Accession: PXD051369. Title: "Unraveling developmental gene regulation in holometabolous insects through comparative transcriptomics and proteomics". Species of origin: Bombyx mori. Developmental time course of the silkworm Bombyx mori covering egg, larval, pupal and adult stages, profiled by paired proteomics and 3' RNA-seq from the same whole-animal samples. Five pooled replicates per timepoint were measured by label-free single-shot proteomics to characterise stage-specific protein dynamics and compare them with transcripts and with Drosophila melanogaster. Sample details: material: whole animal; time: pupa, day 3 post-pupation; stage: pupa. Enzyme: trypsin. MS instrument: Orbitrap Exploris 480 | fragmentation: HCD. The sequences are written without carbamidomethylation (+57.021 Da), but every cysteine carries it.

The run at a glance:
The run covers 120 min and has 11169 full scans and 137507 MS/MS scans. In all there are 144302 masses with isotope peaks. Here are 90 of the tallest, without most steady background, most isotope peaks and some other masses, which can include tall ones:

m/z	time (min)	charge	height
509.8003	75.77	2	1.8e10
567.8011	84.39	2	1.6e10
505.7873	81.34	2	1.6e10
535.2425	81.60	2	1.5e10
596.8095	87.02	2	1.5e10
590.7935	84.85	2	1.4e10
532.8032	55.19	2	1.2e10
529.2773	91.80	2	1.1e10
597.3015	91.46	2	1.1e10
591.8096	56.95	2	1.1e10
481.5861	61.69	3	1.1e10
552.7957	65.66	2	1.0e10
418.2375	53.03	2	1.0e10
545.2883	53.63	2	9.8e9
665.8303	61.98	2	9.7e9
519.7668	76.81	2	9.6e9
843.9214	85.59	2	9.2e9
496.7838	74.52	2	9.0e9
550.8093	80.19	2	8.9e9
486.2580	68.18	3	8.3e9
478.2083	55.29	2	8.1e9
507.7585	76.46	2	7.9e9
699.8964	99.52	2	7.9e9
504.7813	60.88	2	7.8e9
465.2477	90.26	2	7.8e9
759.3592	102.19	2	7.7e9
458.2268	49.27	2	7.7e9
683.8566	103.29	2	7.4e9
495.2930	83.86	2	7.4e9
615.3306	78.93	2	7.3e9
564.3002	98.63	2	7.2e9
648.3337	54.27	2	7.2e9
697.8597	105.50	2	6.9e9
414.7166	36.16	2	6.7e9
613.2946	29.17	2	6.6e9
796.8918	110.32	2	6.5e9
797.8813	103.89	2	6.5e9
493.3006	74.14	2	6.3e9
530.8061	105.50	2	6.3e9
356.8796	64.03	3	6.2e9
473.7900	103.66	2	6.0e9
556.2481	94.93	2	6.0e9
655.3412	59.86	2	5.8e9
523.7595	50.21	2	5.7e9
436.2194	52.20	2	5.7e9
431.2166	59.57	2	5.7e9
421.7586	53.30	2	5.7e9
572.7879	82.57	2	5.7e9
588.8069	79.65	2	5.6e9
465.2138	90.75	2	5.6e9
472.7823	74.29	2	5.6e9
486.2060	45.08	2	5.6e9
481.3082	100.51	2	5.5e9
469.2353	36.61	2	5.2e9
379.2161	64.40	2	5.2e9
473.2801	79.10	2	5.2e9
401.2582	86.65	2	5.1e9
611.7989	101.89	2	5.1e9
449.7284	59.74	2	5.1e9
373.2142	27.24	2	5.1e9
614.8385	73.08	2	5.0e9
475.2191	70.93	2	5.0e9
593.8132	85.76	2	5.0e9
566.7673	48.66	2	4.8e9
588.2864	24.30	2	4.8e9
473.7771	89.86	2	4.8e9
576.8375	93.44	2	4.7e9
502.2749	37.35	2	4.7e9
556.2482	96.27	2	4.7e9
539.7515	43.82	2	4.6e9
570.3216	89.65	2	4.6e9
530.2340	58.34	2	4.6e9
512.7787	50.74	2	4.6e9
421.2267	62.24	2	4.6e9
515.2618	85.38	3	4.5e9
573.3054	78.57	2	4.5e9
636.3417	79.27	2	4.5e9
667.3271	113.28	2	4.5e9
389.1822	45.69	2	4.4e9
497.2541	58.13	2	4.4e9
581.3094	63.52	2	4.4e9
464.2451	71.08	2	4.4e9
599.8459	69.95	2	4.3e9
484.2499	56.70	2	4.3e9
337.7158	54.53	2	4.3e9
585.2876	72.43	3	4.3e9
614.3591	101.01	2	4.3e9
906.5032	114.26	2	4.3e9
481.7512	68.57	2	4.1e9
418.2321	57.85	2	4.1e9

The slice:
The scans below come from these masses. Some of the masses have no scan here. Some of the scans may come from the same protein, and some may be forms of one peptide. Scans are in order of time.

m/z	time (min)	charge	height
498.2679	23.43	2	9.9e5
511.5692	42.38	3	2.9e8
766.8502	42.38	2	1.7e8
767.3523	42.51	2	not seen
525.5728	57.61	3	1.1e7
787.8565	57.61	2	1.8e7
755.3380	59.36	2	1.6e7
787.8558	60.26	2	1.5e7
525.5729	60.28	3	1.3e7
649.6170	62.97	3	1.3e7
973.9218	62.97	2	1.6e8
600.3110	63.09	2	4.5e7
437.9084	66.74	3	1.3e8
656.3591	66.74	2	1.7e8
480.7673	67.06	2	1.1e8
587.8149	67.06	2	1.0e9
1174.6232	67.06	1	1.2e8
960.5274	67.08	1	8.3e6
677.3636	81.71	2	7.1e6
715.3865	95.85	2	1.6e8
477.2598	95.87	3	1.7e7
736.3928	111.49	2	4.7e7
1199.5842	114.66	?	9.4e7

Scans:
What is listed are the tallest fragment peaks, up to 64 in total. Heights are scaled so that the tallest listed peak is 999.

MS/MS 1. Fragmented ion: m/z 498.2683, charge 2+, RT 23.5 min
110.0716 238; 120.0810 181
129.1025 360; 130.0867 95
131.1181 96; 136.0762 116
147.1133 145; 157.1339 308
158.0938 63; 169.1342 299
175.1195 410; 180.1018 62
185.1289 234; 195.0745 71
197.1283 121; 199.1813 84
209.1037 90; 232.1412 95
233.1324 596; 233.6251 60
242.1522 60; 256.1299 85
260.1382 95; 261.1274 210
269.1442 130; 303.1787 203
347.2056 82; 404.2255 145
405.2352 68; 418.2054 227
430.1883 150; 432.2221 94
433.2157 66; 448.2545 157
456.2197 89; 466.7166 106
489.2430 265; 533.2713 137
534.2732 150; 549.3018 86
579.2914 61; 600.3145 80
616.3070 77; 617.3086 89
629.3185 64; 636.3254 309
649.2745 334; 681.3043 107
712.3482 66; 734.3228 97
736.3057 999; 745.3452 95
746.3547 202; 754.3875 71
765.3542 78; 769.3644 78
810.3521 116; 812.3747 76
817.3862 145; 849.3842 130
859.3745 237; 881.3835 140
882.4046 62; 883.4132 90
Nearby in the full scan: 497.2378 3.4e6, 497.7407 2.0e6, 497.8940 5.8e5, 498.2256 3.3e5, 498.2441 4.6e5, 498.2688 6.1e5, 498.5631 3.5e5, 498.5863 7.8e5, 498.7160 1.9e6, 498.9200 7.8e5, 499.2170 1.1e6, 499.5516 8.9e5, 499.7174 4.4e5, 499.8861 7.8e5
Plausible peptides: none found

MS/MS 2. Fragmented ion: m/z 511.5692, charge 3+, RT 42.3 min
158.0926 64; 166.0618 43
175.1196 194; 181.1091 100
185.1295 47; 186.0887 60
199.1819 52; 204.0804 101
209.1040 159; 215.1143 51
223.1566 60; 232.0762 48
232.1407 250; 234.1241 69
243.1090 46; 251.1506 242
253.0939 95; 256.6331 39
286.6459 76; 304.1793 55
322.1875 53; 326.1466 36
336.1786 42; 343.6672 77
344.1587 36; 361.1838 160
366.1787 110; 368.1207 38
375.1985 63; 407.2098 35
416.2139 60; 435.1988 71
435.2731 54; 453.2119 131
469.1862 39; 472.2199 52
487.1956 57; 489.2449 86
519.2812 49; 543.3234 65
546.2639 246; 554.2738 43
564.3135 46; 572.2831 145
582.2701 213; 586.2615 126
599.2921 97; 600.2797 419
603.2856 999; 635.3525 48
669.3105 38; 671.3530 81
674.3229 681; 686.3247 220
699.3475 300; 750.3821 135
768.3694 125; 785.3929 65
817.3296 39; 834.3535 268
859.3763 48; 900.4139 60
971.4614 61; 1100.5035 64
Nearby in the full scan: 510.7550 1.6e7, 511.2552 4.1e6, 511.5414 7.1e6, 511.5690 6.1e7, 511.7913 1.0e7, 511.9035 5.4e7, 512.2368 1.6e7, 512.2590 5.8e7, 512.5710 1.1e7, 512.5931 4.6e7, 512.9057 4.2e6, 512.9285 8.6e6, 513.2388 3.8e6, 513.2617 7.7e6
Plausible peptides:
- LHDSFVCAGGQEGR (very strong, 99%)
Protein: Phenoloxidase-activating factor 2 (733001, Q1HPQ5)
Annotated peaks:
- 158.09: y1-NH3
- 175.12: y1
- 186.09: internal GQ
- 204.08: internal CA-CO
- 215.11: y2-NH3
- 223.16: a2
- 232.08: internal CA
- 232.14: y2
- 243.11: internal GGQ
- 251.15: b2
- 253.09: internal HD
- 344.16: y3-NH3
- 361.18: y3
- 366.18: b3
- 435.20: b4-H2O
- 453.21: b4
- 472.22: y4-NH3
- 487.20: internal HDSF
- 489.24: y4
- 546.26: y5
- 572.28: a5
- 582.27: b5-H2O
- 586.26: y6-NH3
- 600.28: b5
- 603.29: y6
- 671.35: a6
- 674.32: y7
- 699.35: b6
- 817.33: y8-NH3
- 834.35: y8
- 859.38: b7
Probably co-isolated: HALLEADVSSHAER, charge 3, m/z 512.26; its peaks: b2 209.10, b3 322.19, y3 375.20, b4 435.27, b5 564.31, y5 599.29, b6 635.35, y6 686.32, b7 750.38, y7 785.39, y8 900.41, y9 971.46, y10 1100.50

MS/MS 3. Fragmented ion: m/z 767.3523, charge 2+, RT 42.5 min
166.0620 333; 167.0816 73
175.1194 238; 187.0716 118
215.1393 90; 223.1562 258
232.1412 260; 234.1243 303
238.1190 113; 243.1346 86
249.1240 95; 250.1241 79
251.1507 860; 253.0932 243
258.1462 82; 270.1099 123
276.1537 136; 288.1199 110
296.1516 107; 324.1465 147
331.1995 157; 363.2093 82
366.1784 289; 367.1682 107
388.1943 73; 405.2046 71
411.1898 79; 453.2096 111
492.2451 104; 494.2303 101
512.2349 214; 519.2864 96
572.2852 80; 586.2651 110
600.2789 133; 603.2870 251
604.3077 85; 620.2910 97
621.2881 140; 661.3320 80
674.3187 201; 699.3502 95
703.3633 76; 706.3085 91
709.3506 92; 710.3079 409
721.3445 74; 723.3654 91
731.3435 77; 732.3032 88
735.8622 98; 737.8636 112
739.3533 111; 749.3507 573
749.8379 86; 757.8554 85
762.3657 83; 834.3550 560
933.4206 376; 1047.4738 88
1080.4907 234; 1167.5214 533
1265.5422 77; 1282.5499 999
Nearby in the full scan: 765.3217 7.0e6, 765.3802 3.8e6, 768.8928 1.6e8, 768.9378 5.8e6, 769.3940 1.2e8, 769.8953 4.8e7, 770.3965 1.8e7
Plausible peptides:
- LHDSFVCAGGQEGR with an M+1 precursor (very strong, 99%)
Protein: Phenoloxidase-activating factor 2 (733001, Q1HPQ5)
Annotated peaks:
- 175.12: y1
- 187.07: internal EG
- 223.16: a2
- 232.14: y2
- 251.15: b2
- 253.09: internal HD
- 366.18: b3
- 453.21: b4
- 572.29: a5
- 586.27: y6-NH3
- 600.28: b5
- 603.29: y6
- 674.32: y7
- 699.35: b6
- 710.31: y13^2+
- 834.36: y8
- 933.42: y9
- 1080.49: y10
- 1167.52: y11
- 1282.55: y12

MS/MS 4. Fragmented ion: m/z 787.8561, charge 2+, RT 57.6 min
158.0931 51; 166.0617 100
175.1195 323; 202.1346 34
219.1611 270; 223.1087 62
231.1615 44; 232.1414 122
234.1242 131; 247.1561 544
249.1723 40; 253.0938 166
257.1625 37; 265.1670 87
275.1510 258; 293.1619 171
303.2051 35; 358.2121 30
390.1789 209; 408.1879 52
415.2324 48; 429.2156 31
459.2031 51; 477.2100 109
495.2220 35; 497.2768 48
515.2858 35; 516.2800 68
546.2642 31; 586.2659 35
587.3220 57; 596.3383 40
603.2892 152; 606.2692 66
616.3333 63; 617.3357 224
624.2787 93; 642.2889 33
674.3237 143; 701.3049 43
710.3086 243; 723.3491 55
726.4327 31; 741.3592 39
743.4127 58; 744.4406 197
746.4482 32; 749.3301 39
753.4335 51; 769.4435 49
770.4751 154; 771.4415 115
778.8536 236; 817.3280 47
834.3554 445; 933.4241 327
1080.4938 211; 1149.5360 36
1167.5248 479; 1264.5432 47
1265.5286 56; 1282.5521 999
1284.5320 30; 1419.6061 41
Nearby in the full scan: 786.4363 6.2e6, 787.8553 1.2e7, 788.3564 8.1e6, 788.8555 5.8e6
Compared with scan 2, this peptide measures about 42.01 Da heavier. The peaks in common include scan 2's y1, y2, y5, y6, y7 and y8. Moved by the same mass: scan 2's b2 to 293.16, b3 to 408.19, b4 to 495.22, b5 to 642.29, b6 to 741.36.
Plausible peptides:
- (+42.01)-LHDSFVCAGGQEGR (strong, 85%)
Protein: Phenoloxidase-activating factor 2 (733001, Q1HPQ5)
Annotated peaks:
- 158.09: y1-NH3
- 175.12: y1
- 232.14: y2
- 253.09: internal HD
- 265.17: a2
- 275.15: b2-H2O
- 293.16: b2
- 390.18: b3-H2O
- 408.19: b3
- 477.21: b4-H2O
- 495.22: b4
- 546.26: y5
- 586.27: y6-NH3
- 603.29: y6
- 624.28: b5-H2O
- 642.29: b5
- 674.32: y7
- 701.30: y13-H2O^2+
- 710.31: y13^2+
- 723.35: b6-H2O
- 741.36: b6
- 778.85: precursor-H2O^2+
- 817.33: y8-NH3
- 834.36: y8
- 933.42: y9
- 1080.49: y10
- 1167.52: y11
- 1264.54: y12-H2O
- 1265.53: y12-NH3
- 1282.55: y12
- 1419.61: y13

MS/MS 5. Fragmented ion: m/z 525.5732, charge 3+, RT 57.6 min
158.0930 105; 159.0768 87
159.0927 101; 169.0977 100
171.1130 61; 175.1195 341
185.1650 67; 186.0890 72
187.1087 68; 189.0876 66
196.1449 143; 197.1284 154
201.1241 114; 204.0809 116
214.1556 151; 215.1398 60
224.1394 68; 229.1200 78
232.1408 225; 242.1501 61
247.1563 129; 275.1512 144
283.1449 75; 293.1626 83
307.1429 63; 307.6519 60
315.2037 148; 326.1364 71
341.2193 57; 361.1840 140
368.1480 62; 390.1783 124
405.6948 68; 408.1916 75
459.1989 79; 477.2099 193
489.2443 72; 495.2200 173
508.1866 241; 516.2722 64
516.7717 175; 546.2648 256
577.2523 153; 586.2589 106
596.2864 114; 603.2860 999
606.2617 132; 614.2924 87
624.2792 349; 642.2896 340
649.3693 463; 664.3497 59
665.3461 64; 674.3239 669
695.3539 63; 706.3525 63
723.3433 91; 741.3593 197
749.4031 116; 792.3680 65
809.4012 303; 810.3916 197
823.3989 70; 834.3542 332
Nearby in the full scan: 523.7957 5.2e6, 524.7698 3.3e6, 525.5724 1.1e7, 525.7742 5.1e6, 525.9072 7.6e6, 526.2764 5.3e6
The same neutral mass as scan 4, in a different charge state and at about the same time. Recurring here: scan 4's b5, b6, y1, y2, y5, y6, y7 and y8.
Plausible peptides:
- (+42.01)-LHDSFVCAGGQEGR (strong, 90%)
Protein: Phenoloxidase-activating factor 2 (733001, Q1HPQ5)
Annotated peaks:
- 158.09: y1-NH3
- 175.12: y1
- 186.09: internal GQ
- 232.14: y2
- 275.15: b2-H2O
- 293.16: b2
- 361.18: y3
- 390.18: b3-H2O
- 408.19: b3
- 477.21: b4-H2O
- 489.24: y4
- 495.22: b4
- 546.26: y5
- 586.26: y6-NH3
- 603.29: y6
- 614.29: a5
- 624.28: b5-H2O
- 642.29: b5
- 674.32: y7
- 723.34: b6-H2O
- 741.36: b6
- 834.35: y8

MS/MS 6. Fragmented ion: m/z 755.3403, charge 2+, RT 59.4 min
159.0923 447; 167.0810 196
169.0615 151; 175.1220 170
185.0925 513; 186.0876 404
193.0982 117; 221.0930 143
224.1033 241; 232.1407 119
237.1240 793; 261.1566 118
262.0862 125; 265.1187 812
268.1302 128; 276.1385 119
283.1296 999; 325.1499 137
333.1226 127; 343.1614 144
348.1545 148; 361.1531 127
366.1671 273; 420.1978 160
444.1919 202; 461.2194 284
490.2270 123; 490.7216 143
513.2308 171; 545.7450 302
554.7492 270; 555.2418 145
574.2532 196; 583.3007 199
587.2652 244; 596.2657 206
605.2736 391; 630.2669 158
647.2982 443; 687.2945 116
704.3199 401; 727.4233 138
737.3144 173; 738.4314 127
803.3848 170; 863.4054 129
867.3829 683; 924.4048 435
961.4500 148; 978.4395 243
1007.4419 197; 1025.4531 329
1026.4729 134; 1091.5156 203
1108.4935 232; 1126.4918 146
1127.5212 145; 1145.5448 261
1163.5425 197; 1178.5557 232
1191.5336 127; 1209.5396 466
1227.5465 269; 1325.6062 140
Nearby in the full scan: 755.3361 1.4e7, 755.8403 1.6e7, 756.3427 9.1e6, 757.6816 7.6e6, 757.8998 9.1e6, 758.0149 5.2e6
Plausible peptides:
- KM(+15.99)NAWGYGTTTYT (very strong, 99%)
Protein: Phenoloxidase-activating factor 2 (733001, Q1HPQ5)
Annotated peaks:
- 159.09: immonium W
- 186.09: internal NA
- 193.10: internal GY-CO
- 221.09: internal GY
- 262.09: internal M(+15.99)N
- 265.12: y2-H2O
- 276.14: b2
- 283.13: y2
- 333.12: internal M(+15.99)NA
- 366.17: y3-H2O
- 444.19: b4-NH3
- 461.22: b4
- 513.23: b9^2+
- 554.75: b10-H2O^2+
- 555.24: b10-NH3^2+
- 583.30: b5-CH4SO
- 605.27: b11-H2O^2+
- 630.27: b5-NH3
- 647.30: b5
- 687.29: b6-NH3
- 704.32: b6
- 803.38: b7-CH4SO
- 867.38: b7
- 924.40: b8
- 961.45: b9-CH4SO
- 1007.44: b9-H2O
- 1025.45: b9
- 1108.49: b10-H2O
- 1126.49: b10
- 1163.54: b11-CH4SO
- 1209.54: b11-H2O
- 1227.55: b11

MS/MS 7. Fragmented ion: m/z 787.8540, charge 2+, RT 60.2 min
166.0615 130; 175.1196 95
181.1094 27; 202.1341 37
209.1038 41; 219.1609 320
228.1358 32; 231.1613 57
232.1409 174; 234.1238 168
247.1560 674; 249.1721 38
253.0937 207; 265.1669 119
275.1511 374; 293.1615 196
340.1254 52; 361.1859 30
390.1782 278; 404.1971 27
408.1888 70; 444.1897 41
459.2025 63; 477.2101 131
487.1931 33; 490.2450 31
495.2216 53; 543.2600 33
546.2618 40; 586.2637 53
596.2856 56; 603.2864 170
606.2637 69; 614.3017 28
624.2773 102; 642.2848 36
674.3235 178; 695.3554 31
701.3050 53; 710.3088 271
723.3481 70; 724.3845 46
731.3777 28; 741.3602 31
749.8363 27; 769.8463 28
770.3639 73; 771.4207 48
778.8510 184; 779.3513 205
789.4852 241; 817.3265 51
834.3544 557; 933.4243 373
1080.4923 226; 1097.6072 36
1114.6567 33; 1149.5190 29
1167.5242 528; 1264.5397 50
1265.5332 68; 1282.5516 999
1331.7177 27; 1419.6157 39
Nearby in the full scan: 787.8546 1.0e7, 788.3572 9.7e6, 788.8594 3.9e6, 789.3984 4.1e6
The same precursor as scan 4, but 3 min later. Recurring here: scan 4's y7, y8, y9, y10, y11, y12, y13 and y13^2+.
Plausible peptides:
- (+42.01)-LHDSFVCAGGQEGR (strong, 90%)
Protein: Phenoloxidase-activating factor 2 (733001, Q1HPQ5)
Annotated peaks:
- 175.12: y1
- 232.14: y2
- 253.09: internal HD
- 265.17: a2
- 275.15: b2-H2O
- 293.16: b2
- 340.13: internal HDS
- 361.19: y3
- 390.18: b3-H2O
- 408.19: b3
- 477.21: b4-H2O
- 487.19: internal HDSF
- 495.22: b4
- 546.26: y5
- 586.26: y6-NH3
- 603.29: y6
- 624.28: b5-H2O
- 642.28: b5
- 674.32: y7
- 701.31: y13-H2O^2+
- 710.31: y13^2+
- 723.35: b6-H2O
- 741.36: b6
- 778.85: precursor-H2O^2+
- 779.35: precursor-H2O^2+ iso1
- 817.33: y8-NH3
- 834.35: y8
- 933.42: y9
- 1080.49: y10
- 1149.52: y11-H2O
- 1167.52: y11
- 1264.54: y12-H2O
- 1265.53: y12-NH3
- 1282.55: y12
- 1419.62: y13

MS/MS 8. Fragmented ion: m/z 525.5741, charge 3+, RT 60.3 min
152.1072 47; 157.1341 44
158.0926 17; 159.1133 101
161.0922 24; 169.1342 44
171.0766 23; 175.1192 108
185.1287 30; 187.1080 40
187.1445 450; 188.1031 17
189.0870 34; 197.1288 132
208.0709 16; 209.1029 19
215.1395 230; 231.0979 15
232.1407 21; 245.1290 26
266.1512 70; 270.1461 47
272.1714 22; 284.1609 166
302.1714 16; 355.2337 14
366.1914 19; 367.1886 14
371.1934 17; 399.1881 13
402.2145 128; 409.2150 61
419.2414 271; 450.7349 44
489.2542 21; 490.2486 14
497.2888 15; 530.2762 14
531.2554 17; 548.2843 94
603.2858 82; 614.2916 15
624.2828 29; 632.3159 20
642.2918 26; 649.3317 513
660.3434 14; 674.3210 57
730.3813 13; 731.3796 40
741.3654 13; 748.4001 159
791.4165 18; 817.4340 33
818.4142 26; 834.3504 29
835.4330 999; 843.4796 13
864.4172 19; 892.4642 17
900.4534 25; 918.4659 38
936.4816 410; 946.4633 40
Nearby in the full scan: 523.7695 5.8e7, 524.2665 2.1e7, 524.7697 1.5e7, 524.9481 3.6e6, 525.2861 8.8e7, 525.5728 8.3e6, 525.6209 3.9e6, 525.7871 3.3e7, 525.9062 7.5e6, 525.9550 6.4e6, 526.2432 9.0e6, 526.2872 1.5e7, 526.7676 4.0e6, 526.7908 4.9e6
Plausible peptides:
- (+42.01)-LHDSFVCAGGQEGR (weak, 40%)
Protein: Phenoloxidase-activating factor 2 (733001, Q1HPQ5), if the peptide is right
Annotated peaks:
- 158.09: y1-NH3
- 175.12: y1
- 232.14: y2
- 245.13: y4^2+
- 603.29: y6
- 614.29: a5
- 624.28: b5-H2O
- 642.29: b5
- 674.32: y7
- 741.37: b6
- 834.35: y8

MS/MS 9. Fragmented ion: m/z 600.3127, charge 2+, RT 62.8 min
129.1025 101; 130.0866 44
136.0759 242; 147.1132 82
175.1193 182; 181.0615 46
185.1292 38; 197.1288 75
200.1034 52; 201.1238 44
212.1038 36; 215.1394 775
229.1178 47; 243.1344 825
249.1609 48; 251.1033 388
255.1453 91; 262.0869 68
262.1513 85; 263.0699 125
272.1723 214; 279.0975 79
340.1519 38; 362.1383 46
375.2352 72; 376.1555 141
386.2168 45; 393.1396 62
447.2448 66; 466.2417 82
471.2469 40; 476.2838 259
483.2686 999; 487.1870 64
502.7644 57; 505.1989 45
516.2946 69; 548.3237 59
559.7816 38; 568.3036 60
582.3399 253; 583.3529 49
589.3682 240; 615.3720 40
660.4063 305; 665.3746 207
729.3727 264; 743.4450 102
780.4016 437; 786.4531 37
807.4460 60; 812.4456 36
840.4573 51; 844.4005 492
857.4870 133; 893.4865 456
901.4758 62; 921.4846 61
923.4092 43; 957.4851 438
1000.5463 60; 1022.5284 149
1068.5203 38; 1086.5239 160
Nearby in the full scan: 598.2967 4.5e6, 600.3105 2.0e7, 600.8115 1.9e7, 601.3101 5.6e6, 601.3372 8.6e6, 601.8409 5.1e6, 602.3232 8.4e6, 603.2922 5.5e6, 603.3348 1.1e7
Plausible peptides:
- IEIDM(+15.99)VPNPR (strong, 90%)
Protein: Phenoloxidase-activating factor 2 (733001, Q1HPQ5)
Annotated peaks:
- 175.12: y1
- 197.13: internal VP
- 201.12: internal ID-CO
- 212.10: internal PN
- 215.14: a2
- 229.12: internal ID
- 243.13: b2
- 255.15: y2-NH3
- 263.07: internal DM(+15.99)
- 272.17: y2
- 362.14: internal DM(+15.99)V
- 376.16: internal IDM(+15.99)
- 386.22: y3
- 466.24: y4-NH3
- 471.25: b4
- 483.27: y4
- 505.20: internal EIDM(+15.99)
- 582.34: y5
- 665.37: y6-CH4SO
- 729.37: y6
- 780.40: y7-CH4SO
- 844.40: y7
- 893.49: y8-CH4SO
- 957.49: y8
- 1022.53: y9-CH4SO
- 1068.52: y9-H2O
- 1086.52: y9

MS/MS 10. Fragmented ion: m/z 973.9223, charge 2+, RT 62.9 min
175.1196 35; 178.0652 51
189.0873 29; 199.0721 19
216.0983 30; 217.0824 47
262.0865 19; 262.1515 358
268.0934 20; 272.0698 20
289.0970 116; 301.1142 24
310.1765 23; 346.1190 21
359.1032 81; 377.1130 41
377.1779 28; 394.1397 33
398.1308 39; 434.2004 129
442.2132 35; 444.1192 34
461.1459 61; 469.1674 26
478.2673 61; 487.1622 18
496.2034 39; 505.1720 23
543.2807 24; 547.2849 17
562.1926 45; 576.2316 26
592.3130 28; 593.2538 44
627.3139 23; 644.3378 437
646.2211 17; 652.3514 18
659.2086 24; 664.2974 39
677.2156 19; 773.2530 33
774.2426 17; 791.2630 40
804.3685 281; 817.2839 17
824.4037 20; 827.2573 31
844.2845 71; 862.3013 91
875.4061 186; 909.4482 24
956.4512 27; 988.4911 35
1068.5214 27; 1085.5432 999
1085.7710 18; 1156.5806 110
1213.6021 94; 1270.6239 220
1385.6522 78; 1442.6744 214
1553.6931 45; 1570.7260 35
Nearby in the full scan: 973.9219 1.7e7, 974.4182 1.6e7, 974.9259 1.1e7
Plausible peptides:
- DTCQGDGGAPLACPIGDSR (very strong, 99%)
Protein: Phenoloxidase-activating factor 2 (733001, Q1HPQ5)
Annotated peaks:
- 175.12: y1
- 189.09: a2
- 199.07: b2-H2O
- 217.08: b2
- 262.09: internal TC
- 262.15: y2
- 289.10: internal CQ
- 301.11: internal QGD
- 346.12: internal CQG
- 359.10: b3-H2O
- 377.11: b3
- 377.18: y3
- 434.20: y4
- 442.21: internal PLAC
- 461.15: internal CQGD
- 487.16: b4-H2O
- 505.17: b4
- 543.28: y10^2+
- 547.28: y5
- 562.19: b5
- 627.31: y6-NH3
- 644.34: y6
- 652.35: internal PLACPI
- 659.21: b6-H2O
- 677.22: b6
- 773.25: b8-H2O
- 774.24: b8-NH3
- 791.26: b8
- 804.37: y7
- 844.28: b9-H2O
- 862.30: b9
- 875.41: y8
- 988.49: y9
- 1068.52: y10-NH3
- 1085.54: y10
- 1156.58: y11
- 1213.60: y12
- 1270.62: y13
- 1385.65: y14
- 1442.67: y15
- 1553.69: y16-NH3
- 1570.73: y16

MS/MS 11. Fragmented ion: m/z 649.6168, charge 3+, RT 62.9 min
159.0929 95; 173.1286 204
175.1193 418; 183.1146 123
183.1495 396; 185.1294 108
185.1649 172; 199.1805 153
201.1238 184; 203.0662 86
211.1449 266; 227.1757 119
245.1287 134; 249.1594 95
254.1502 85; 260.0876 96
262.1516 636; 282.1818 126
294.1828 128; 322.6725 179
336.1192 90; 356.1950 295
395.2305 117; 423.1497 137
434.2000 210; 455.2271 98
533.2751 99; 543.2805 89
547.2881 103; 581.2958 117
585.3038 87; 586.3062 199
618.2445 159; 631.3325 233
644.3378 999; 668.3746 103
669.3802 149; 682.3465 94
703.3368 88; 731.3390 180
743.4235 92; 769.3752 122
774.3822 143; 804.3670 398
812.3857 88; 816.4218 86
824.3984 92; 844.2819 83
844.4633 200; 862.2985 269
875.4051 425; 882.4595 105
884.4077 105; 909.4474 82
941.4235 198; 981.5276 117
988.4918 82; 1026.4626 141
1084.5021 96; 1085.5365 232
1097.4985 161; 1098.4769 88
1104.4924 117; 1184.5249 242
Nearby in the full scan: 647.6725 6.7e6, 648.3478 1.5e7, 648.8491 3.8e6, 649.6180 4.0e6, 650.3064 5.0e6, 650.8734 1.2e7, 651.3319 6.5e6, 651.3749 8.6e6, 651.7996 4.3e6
Same neutral mass as scan 10, in a different charge state and at about the same time. Recurring here: scan 10's y4, y5, y6, y7, y8, y9, y10 and y10^2+.
Plausible peptides:
- DTCQGDGGAPLACPIGDSR (very strong, 99%)
Protein: Phenoloxidase-activating factor 2 (733001, Q1HPQ5)
Annotated peaks:
- 175.12: y1
- 260.09: internal GDS
- 262.15: y2
- 282.18: internal APL
- 322.67: y6^2+
- 434.20: y4
- 543.28: y10^2+
- 547.29: y5
- 644.34: y6
- 804.37: y7
- 862.30: b9
- 875.41: y8
- 988.49: y9
- 1085.54: y10

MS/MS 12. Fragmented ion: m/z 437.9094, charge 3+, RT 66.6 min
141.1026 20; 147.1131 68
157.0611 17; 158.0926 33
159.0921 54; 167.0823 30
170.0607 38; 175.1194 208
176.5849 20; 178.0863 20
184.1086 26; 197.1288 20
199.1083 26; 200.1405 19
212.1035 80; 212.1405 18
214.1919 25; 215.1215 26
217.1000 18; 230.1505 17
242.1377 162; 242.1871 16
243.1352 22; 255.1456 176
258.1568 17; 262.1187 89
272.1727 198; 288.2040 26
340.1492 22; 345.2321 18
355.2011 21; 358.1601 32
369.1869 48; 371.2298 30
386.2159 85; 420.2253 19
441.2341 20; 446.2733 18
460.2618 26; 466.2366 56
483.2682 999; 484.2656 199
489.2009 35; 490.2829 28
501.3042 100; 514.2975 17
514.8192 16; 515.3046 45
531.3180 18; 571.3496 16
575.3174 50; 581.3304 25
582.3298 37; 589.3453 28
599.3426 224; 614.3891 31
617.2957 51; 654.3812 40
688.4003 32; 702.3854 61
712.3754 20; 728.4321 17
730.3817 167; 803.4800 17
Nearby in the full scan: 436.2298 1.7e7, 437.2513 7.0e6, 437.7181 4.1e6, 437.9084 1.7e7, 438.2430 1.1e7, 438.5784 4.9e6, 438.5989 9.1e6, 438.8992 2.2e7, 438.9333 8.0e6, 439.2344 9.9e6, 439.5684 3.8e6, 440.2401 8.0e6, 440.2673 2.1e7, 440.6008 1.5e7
Compared with scan 9, the neutral mass is about 112.10 Da heavier. The peaks in common include that scan's y1, y2, y3 and y4.
Plausible peptides:
- KIEIDMVPNPR (very strong, 99%)
Protein: Phenoloxidase-activating factor 2 (733001, Q1HPQ5)
Annotated peaks:
- 158.09: y1-NH3
- 175.12: y1
- 184.11: internal PN-CO
- 197.13: internal VP
- 212.10: internal PN
- 214.19: a2
- 242.14: y4^2+
- 242.19: b2
- 243.14: internal IE
- 255.15: y2-NH3
- 272.17: y2
- 340.15: internal EID-H2O
- 358.16: internal EID
- 369.19: y3-NH3
- 371.23: b3
- 386.22: y3
- 483.27: y4
- 489.20: internal EIDM
- 571.35: a5
- 581.33: b5-H2O
- 599.34: b5
- 702.39: a6
- 712.38: b6-H2O
- 730.38: b6

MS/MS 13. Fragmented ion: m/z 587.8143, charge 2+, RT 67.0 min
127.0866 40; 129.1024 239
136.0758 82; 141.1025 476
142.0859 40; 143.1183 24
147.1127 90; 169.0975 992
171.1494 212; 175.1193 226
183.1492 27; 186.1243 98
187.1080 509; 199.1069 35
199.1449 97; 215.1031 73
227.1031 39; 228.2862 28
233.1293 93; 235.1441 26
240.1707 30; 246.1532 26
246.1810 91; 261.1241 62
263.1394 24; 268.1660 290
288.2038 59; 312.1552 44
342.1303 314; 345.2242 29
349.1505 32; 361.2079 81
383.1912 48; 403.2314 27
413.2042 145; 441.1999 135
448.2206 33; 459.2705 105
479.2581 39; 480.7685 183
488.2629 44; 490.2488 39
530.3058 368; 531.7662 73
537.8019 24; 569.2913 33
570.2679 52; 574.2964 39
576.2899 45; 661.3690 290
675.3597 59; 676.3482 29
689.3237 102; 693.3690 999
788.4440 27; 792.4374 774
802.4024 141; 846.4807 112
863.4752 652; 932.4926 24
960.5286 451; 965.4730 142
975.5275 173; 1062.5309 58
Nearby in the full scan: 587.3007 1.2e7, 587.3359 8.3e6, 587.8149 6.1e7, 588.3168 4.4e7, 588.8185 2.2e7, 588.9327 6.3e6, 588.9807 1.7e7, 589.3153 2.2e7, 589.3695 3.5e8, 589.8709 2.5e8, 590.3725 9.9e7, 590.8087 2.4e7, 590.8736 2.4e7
Plausible peptides:
- DVPAVYANVAR (very strong, 99%)
Protein: Phenoloxidase-activating factor 2 (733001, Q1HPQ5)
Annotated peaks:
- 136.08: immonium Y
- 141.10: internal PA-CO
- 169.10: internal PA
- 175.12: y1
- 187.11: a2
- 215.10: b2
- 235.14: internal VY-CO
- 246.15: y2
- 263.14: internal VY
- 268.17: internal VPA
- 312.16: b3
- 345.22: y3
- 349.15: internal YAN
- 383.19: b4
- 448.22: internal VYAN
- 459.27: y4
- 480.77: y9^2+
- 530.31: y5
- 676.35: y6-NH3
- 693.37: y6
- 792.44: y7
- 863.48: y8
- 960.53: y9

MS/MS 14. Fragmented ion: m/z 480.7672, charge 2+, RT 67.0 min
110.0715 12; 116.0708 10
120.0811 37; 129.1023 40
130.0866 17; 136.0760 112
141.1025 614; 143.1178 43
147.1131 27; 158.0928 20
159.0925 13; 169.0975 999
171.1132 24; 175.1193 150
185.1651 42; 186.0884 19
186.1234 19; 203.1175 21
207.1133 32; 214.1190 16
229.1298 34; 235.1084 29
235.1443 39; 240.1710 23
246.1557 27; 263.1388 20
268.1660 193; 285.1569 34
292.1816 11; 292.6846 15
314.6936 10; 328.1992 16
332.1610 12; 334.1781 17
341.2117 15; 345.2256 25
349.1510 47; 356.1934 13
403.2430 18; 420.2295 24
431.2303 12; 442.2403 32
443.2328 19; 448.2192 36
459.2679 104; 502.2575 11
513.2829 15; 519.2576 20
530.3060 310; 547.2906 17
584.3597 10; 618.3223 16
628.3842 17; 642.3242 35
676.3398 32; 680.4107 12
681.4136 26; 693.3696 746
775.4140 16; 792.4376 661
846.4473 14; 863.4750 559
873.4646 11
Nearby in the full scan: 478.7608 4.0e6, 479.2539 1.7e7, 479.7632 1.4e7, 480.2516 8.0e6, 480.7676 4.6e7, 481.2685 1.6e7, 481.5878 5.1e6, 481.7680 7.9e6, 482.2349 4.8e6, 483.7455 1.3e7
Against scan 13, this peptide measures about 214.09 Da lighter. The two peak together, so the shorter may have broken off the longer in the ion source. Recurring here: that scan's y1, y2, y3, y4, y5, y6, y7 and y8. Moved by the same mass: that scan's b4 to 169.10 (b2 here).
Plausible peptides:
- PAVYANVAR (very strong, 99%)
Protein: Phenoloxidase-activating factor 2 (733001, Q1HPQ5)
Annotated peaks:
- 136.08: immonium Y
- 141.10: a2
- 143.12: internal AV-CO
- 158.09: y1-NH3
- 169.10: b2
- 171.11: internal AV
- 175.12: y1
- 186.09: internal AN
- 186.12: internal NV-CO
- 207.11: internal YA-CO
- 214.12: internal NV
- 229.13: y2-NH3
- 235.11: internal YA
- 235.14: internal VY-CO
- 240.17: a3
- 246.16: y2
- 263.14: internal VY
- 268.17: b3
- 285.16: internal ANV
- 328.20: y3-NH3
- 334.18: internal AVY
- 345.23: y3
- 349.15: internal YAN
- 356.19: internal ANVA
- 431.23: b4
- 442.24: y4-NH3
- 448.22: internal VYAN
- 459.27: y4
- 513.28: y5-NH3
- 530.31: y5
- 676.34: y6-NH3
- 693.37: y6
- 775.41: y7-NH3
- 792.44: y7
- 846.45: y8-NH3
- 863.48: y8

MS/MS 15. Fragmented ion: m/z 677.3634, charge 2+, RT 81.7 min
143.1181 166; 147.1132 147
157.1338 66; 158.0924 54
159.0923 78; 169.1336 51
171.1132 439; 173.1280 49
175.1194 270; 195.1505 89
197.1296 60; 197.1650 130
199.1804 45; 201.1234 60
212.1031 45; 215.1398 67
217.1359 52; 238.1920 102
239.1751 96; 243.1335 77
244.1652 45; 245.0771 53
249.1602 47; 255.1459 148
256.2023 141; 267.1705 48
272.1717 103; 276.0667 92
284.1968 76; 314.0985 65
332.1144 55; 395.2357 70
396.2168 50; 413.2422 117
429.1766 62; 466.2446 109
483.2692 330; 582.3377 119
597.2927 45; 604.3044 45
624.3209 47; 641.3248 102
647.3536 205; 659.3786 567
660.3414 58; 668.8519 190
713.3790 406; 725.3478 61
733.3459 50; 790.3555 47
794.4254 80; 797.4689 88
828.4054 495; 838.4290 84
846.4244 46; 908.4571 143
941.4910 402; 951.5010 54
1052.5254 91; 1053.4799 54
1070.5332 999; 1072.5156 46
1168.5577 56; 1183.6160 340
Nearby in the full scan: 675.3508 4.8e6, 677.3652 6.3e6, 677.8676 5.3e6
Relative to scan 12, this peptide measures about 42.01 Da heavier. Recurring here: scan 12's y1, y2 and y4. Shifted by that mass: scan 12's b2 to 284.20, b3 to 413.24.
Plausible peptides:
- (+42.01)-KIEIDMVPNPR (strong, 90%)
Protein: Phenoloxidase-activating factor 2 (733001, Q1HPQ5)
Annotated peaks:
- 143.12: a1
- 158.09: y1-NH3
- 169.13: internal VP-CO
- 171.11: b1
- 175.12: y1
- 197.13: internal VP
- 212.10: internal PN
- 215.14: internal IE-CO
- 243.13: internal IE
- 255.15: y2-NH3
- 256.20: a2
- 267.17: b2-NH3
- 272.17: y2
- 284.20: b2
- 396.22: b3-NH3
- 413.24: b3
- 466.24: y4-NH3
- 483.27: y4
- 582.34: y5
- 624.32: b5-NH3
- 668.85: precursor-NH3^2+
- 713.38: y6
- 828.41: y7
- 941.49: y8
- 1052.53: y9-H2O
- 1070.53: y9
- 1183.62: y10

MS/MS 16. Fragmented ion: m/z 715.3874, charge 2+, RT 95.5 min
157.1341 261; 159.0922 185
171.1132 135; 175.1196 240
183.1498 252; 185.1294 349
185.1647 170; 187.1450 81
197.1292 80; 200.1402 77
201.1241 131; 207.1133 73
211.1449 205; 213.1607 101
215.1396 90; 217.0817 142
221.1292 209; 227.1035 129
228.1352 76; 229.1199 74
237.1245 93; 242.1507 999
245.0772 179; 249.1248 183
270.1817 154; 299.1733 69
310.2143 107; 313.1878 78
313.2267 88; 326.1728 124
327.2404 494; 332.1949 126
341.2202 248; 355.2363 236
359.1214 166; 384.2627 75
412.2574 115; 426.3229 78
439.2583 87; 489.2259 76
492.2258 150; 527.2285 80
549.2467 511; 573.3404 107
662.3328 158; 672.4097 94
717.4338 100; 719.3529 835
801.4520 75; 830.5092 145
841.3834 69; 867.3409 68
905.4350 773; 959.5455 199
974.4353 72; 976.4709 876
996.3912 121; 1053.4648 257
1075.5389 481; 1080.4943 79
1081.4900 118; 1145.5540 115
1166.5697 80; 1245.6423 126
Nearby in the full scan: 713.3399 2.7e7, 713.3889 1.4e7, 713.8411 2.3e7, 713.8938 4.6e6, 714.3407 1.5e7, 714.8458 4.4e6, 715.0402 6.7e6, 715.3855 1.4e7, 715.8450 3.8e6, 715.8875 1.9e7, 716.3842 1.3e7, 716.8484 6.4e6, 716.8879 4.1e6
Plausible peptides:
- LAGLVAWGIGCGQK (very strong, 99%)
Protein: Phenoloxidase-activating factor 2 (733001, Q1HPQ5)
Annotated peaks:
- 157.13: a2
- 159.09: immonium W
- 171.11: internal GL
- 185.13: b2
- 185.16: internal LV-CO
- 213.16: internal LV
- 228.14: internal GIG
- 242.15: b3
- 270.18: internal GLV
- 327.24: a4
- 332.19: y3
- 341.22: internal AGLV
- 355.24: b4
- 492.23: y4
- 549.25: y5
- 662.33: y6
- 719.35: y7
- 905.44: y8
- 976.47: y9
- 1075.54: y10
- 1245.64: y12

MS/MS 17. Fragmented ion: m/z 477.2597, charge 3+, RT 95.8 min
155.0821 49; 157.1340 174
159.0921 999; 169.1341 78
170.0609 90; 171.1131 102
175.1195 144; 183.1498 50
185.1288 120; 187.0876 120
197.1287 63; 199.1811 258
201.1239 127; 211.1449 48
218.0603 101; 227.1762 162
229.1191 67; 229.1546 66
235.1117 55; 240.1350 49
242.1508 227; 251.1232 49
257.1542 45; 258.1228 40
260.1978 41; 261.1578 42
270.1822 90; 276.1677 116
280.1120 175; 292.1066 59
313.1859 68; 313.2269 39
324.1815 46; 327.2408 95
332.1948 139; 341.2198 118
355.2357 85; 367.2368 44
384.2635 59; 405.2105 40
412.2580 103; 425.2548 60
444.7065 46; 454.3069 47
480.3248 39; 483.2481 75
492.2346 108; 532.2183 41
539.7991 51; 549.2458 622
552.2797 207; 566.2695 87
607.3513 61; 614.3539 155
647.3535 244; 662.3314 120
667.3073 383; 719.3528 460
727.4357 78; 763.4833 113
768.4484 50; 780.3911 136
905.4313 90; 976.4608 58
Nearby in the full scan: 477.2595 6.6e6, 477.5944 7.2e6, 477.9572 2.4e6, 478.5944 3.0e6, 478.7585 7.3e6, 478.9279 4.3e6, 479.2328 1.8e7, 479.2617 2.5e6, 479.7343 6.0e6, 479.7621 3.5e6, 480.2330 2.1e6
The same neutral mass as scan 16, at another charge and at about the same time. Shared peaks include that scan's b3, b4, y3, y5, y6, y7, y8 and y9.
Plausible peptides:
- LAGLVAWGIGCGQK (very strong, 99%)
Protein: Phenoloxidase-activating factor 2 (733001, Q1HPQ5)
Annotated peaks:
- 157.13: a2
- 159.09: immonium W
- 171.11: internal GL
- 185.13: b2
- 218.06: internal GC
- 242.15: b3
- 258.12: internal AW
- 270.18: internal GLV
- 327.24: a4
- 332.19: y3
- 341.22: internal AGLV
- 355.24: b4
- 444.71: y8-NH3^2+
- 454.31: b5
- 532.22: y5-NH3
- 549.25: y5
- 662.33: y6
- 719.35: y7
- 768.45: b8
- 905.43: y8
- 976.46: y9

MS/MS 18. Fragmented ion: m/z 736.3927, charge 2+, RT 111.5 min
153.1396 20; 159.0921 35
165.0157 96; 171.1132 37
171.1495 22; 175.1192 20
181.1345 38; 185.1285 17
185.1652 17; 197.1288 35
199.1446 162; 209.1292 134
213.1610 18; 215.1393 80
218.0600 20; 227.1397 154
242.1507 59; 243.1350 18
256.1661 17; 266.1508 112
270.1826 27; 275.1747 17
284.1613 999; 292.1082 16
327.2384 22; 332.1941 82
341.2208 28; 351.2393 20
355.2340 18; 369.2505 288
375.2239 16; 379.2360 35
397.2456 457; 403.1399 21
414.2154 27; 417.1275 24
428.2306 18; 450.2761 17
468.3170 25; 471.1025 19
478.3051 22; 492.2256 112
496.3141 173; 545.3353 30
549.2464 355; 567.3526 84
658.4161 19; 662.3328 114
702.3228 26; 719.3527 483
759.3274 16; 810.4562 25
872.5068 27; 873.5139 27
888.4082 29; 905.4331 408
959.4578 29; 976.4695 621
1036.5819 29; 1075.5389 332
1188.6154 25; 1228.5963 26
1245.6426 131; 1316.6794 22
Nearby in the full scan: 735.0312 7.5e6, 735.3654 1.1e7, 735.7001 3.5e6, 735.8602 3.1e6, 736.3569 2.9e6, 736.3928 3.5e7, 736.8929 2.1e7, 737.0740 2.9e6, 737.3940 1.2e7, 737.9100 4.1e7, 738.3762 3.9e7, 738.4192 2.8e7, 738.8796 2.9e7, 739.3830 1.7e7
Relative to scan 16, this peptide measures about 42.01 Da heavier. Shared peaks include that scan's y4, y5, y6, y7, y8, y9, y10 and y12. Shifted by that mass: that scan's b2 to 227.14, b3 to 284.16, b4 to 397.25.
Plausible peptides:
- (+42.01)-LAGLVAWGIGCGQK (strong, 85%)
Protein: Phenoloxidase-activating factor 2 (733001, Q1HPQ5)
Annotated peaks:
- 159.09: immonium W
- 171.11: internal GL
- 185.17: internal LV-CO
- 199.14: a2
- 209.13: b2-H2O
- 213.16: internal LV
- 218.06: internal GC
- 227.14: b2
- 242.15: internal AGL
- 256.17: a3
- 266.15: b3-H2O
- 270.18: internal GLV
- 275.17: y2
- 284.16: b3
- 332.19: y3
- 341.22: internal AGLV
- 369.25: a4
- 379.24: b4-H2O
- 397.25: b4
- 403.14: internal GCGQ
- 414.22: internal VAWG
- 428.23: internal AWGI
- 468.32: a5
- 478.31: b5-H2O
- 492.23: y4
- 496.31: b5
- 549.25: y5
- 567.35: b6
- 662.33: y6
- 702.32: y7-NH3
- 719.35: y7
- 810.46: b8
- 888.41: y8-NH3
- 905.43: y8
- 976.47: y9
- 1075.54: y10
- 1188.62: y11
- 1245.64: y12
- 1316.68: y13

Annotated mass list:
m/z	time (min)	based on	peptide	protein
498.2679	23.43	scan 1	unassigned	-
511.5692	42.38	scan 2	LHDSFVCAGGQEGR	Phenoloxidase-activating factor 2 (Q1HPQ5)
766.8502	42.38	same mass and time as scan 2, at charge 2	LHDSFVCAGGQEGR	Phenoloxidase-activating factor 2 (Q1HPQ5)
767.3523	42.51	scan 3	LHDSFVCAGGQEGR with an M+1 precursor	Phenoloxidase-activating factor 2 (Q1HPQ5)
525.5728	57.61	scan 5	(+42.01)-LHDSFVCAGGQEGR	Phenoloxidase-activating factor 2 (Q1HPQ5)
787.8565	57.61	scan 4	(+42.01)-LHDSFVCAGGQEGR	Phenoloxidase-activating factor 2 (Q1HPQ5)
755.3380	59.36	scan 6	KM(+15.99)NAWGYGTTTYT	Phenoloxidase-activating factor 2 (Q1HPQ5)
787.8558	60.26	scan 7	(+42.01)-LHDSFVCAGGQEGR	Phenoloxidase-activating factor 2 (Q1HPQ5)
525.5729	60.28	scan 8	(+42.01)-LHDSFVCAGGQEGR (only a guess)	Phenoloxidase-activating factor 2 (Q1HPQ5), if the peptide is right
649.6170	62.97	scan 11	DTCQGDGGAPLACPIGDSR	Phenoloxidase-activating factor 2 (Q1HPQ5)
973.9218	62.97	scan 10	DTCQGDGGAPLACPIGDSR	Phenoloxidase-activating factor 2 (Q1HPQ5)
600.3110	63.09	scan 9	IEIDM(+15.99)VPNPR	Phenoloxidase-activating factor 2 (Q1HPQ5)
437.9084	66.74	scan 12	KIEIDMVPNPR	Phenoloxidase-activating factor 2 (Q1HPQ5)
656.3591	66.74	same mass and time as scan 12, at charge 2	KIEIDMVPNPR	Phenoloxidase-activating factor 2 (Q1HPQ5)
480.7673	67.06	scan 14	PAVYANVAR	Phenoloxidase-activating factor 2 (Q1HPQ5)
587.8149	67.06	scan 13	DVPAVYANVAR	Phenoloxidase-activating factor 2 (Q1HPQ5)
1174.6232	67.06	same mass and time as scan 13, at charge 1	DVPAVYANVAR	Phenoloxidase-activating factor 2 (Q1HPQ5)
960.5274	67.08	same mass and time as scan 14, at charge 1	PAVYANVAR	Phenoloxidase-activating factor 2 (Q1HPQ5)
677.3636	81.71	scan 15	(+42.01)-KIEIDMVPNPR	Phenoloxidase-activating factor 2 (Q1HPQ5)
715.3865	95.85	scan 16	LAGLVAWGIGCGQK	Phenoloxidase-activating factor 2 (Q1HPQ5)
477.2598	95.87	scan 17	LAGLVAWGIGCGQK	Phenoloxidase-activating factor 2 (Q1HPQ5)
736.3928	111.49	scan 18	(+42.01)-LAGLVAWGIGCGQK	Phenoloxidase-activating factor 2 (Q1HPQ5)
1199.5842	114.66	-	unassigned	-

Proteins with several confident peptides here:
- Scans 2, 3, 4, 5, 6, 7, 9, 10, 11, 12, 13, 14, 15, 16, 17 and 18: 8 peptides of Phenoloxidase-activating factor 2 (733001, Q1HPQ5). These scans cover residues 293-303, 319-351, 354-378 and 386-398 of its 399 residues. Scan 8 may belong here too.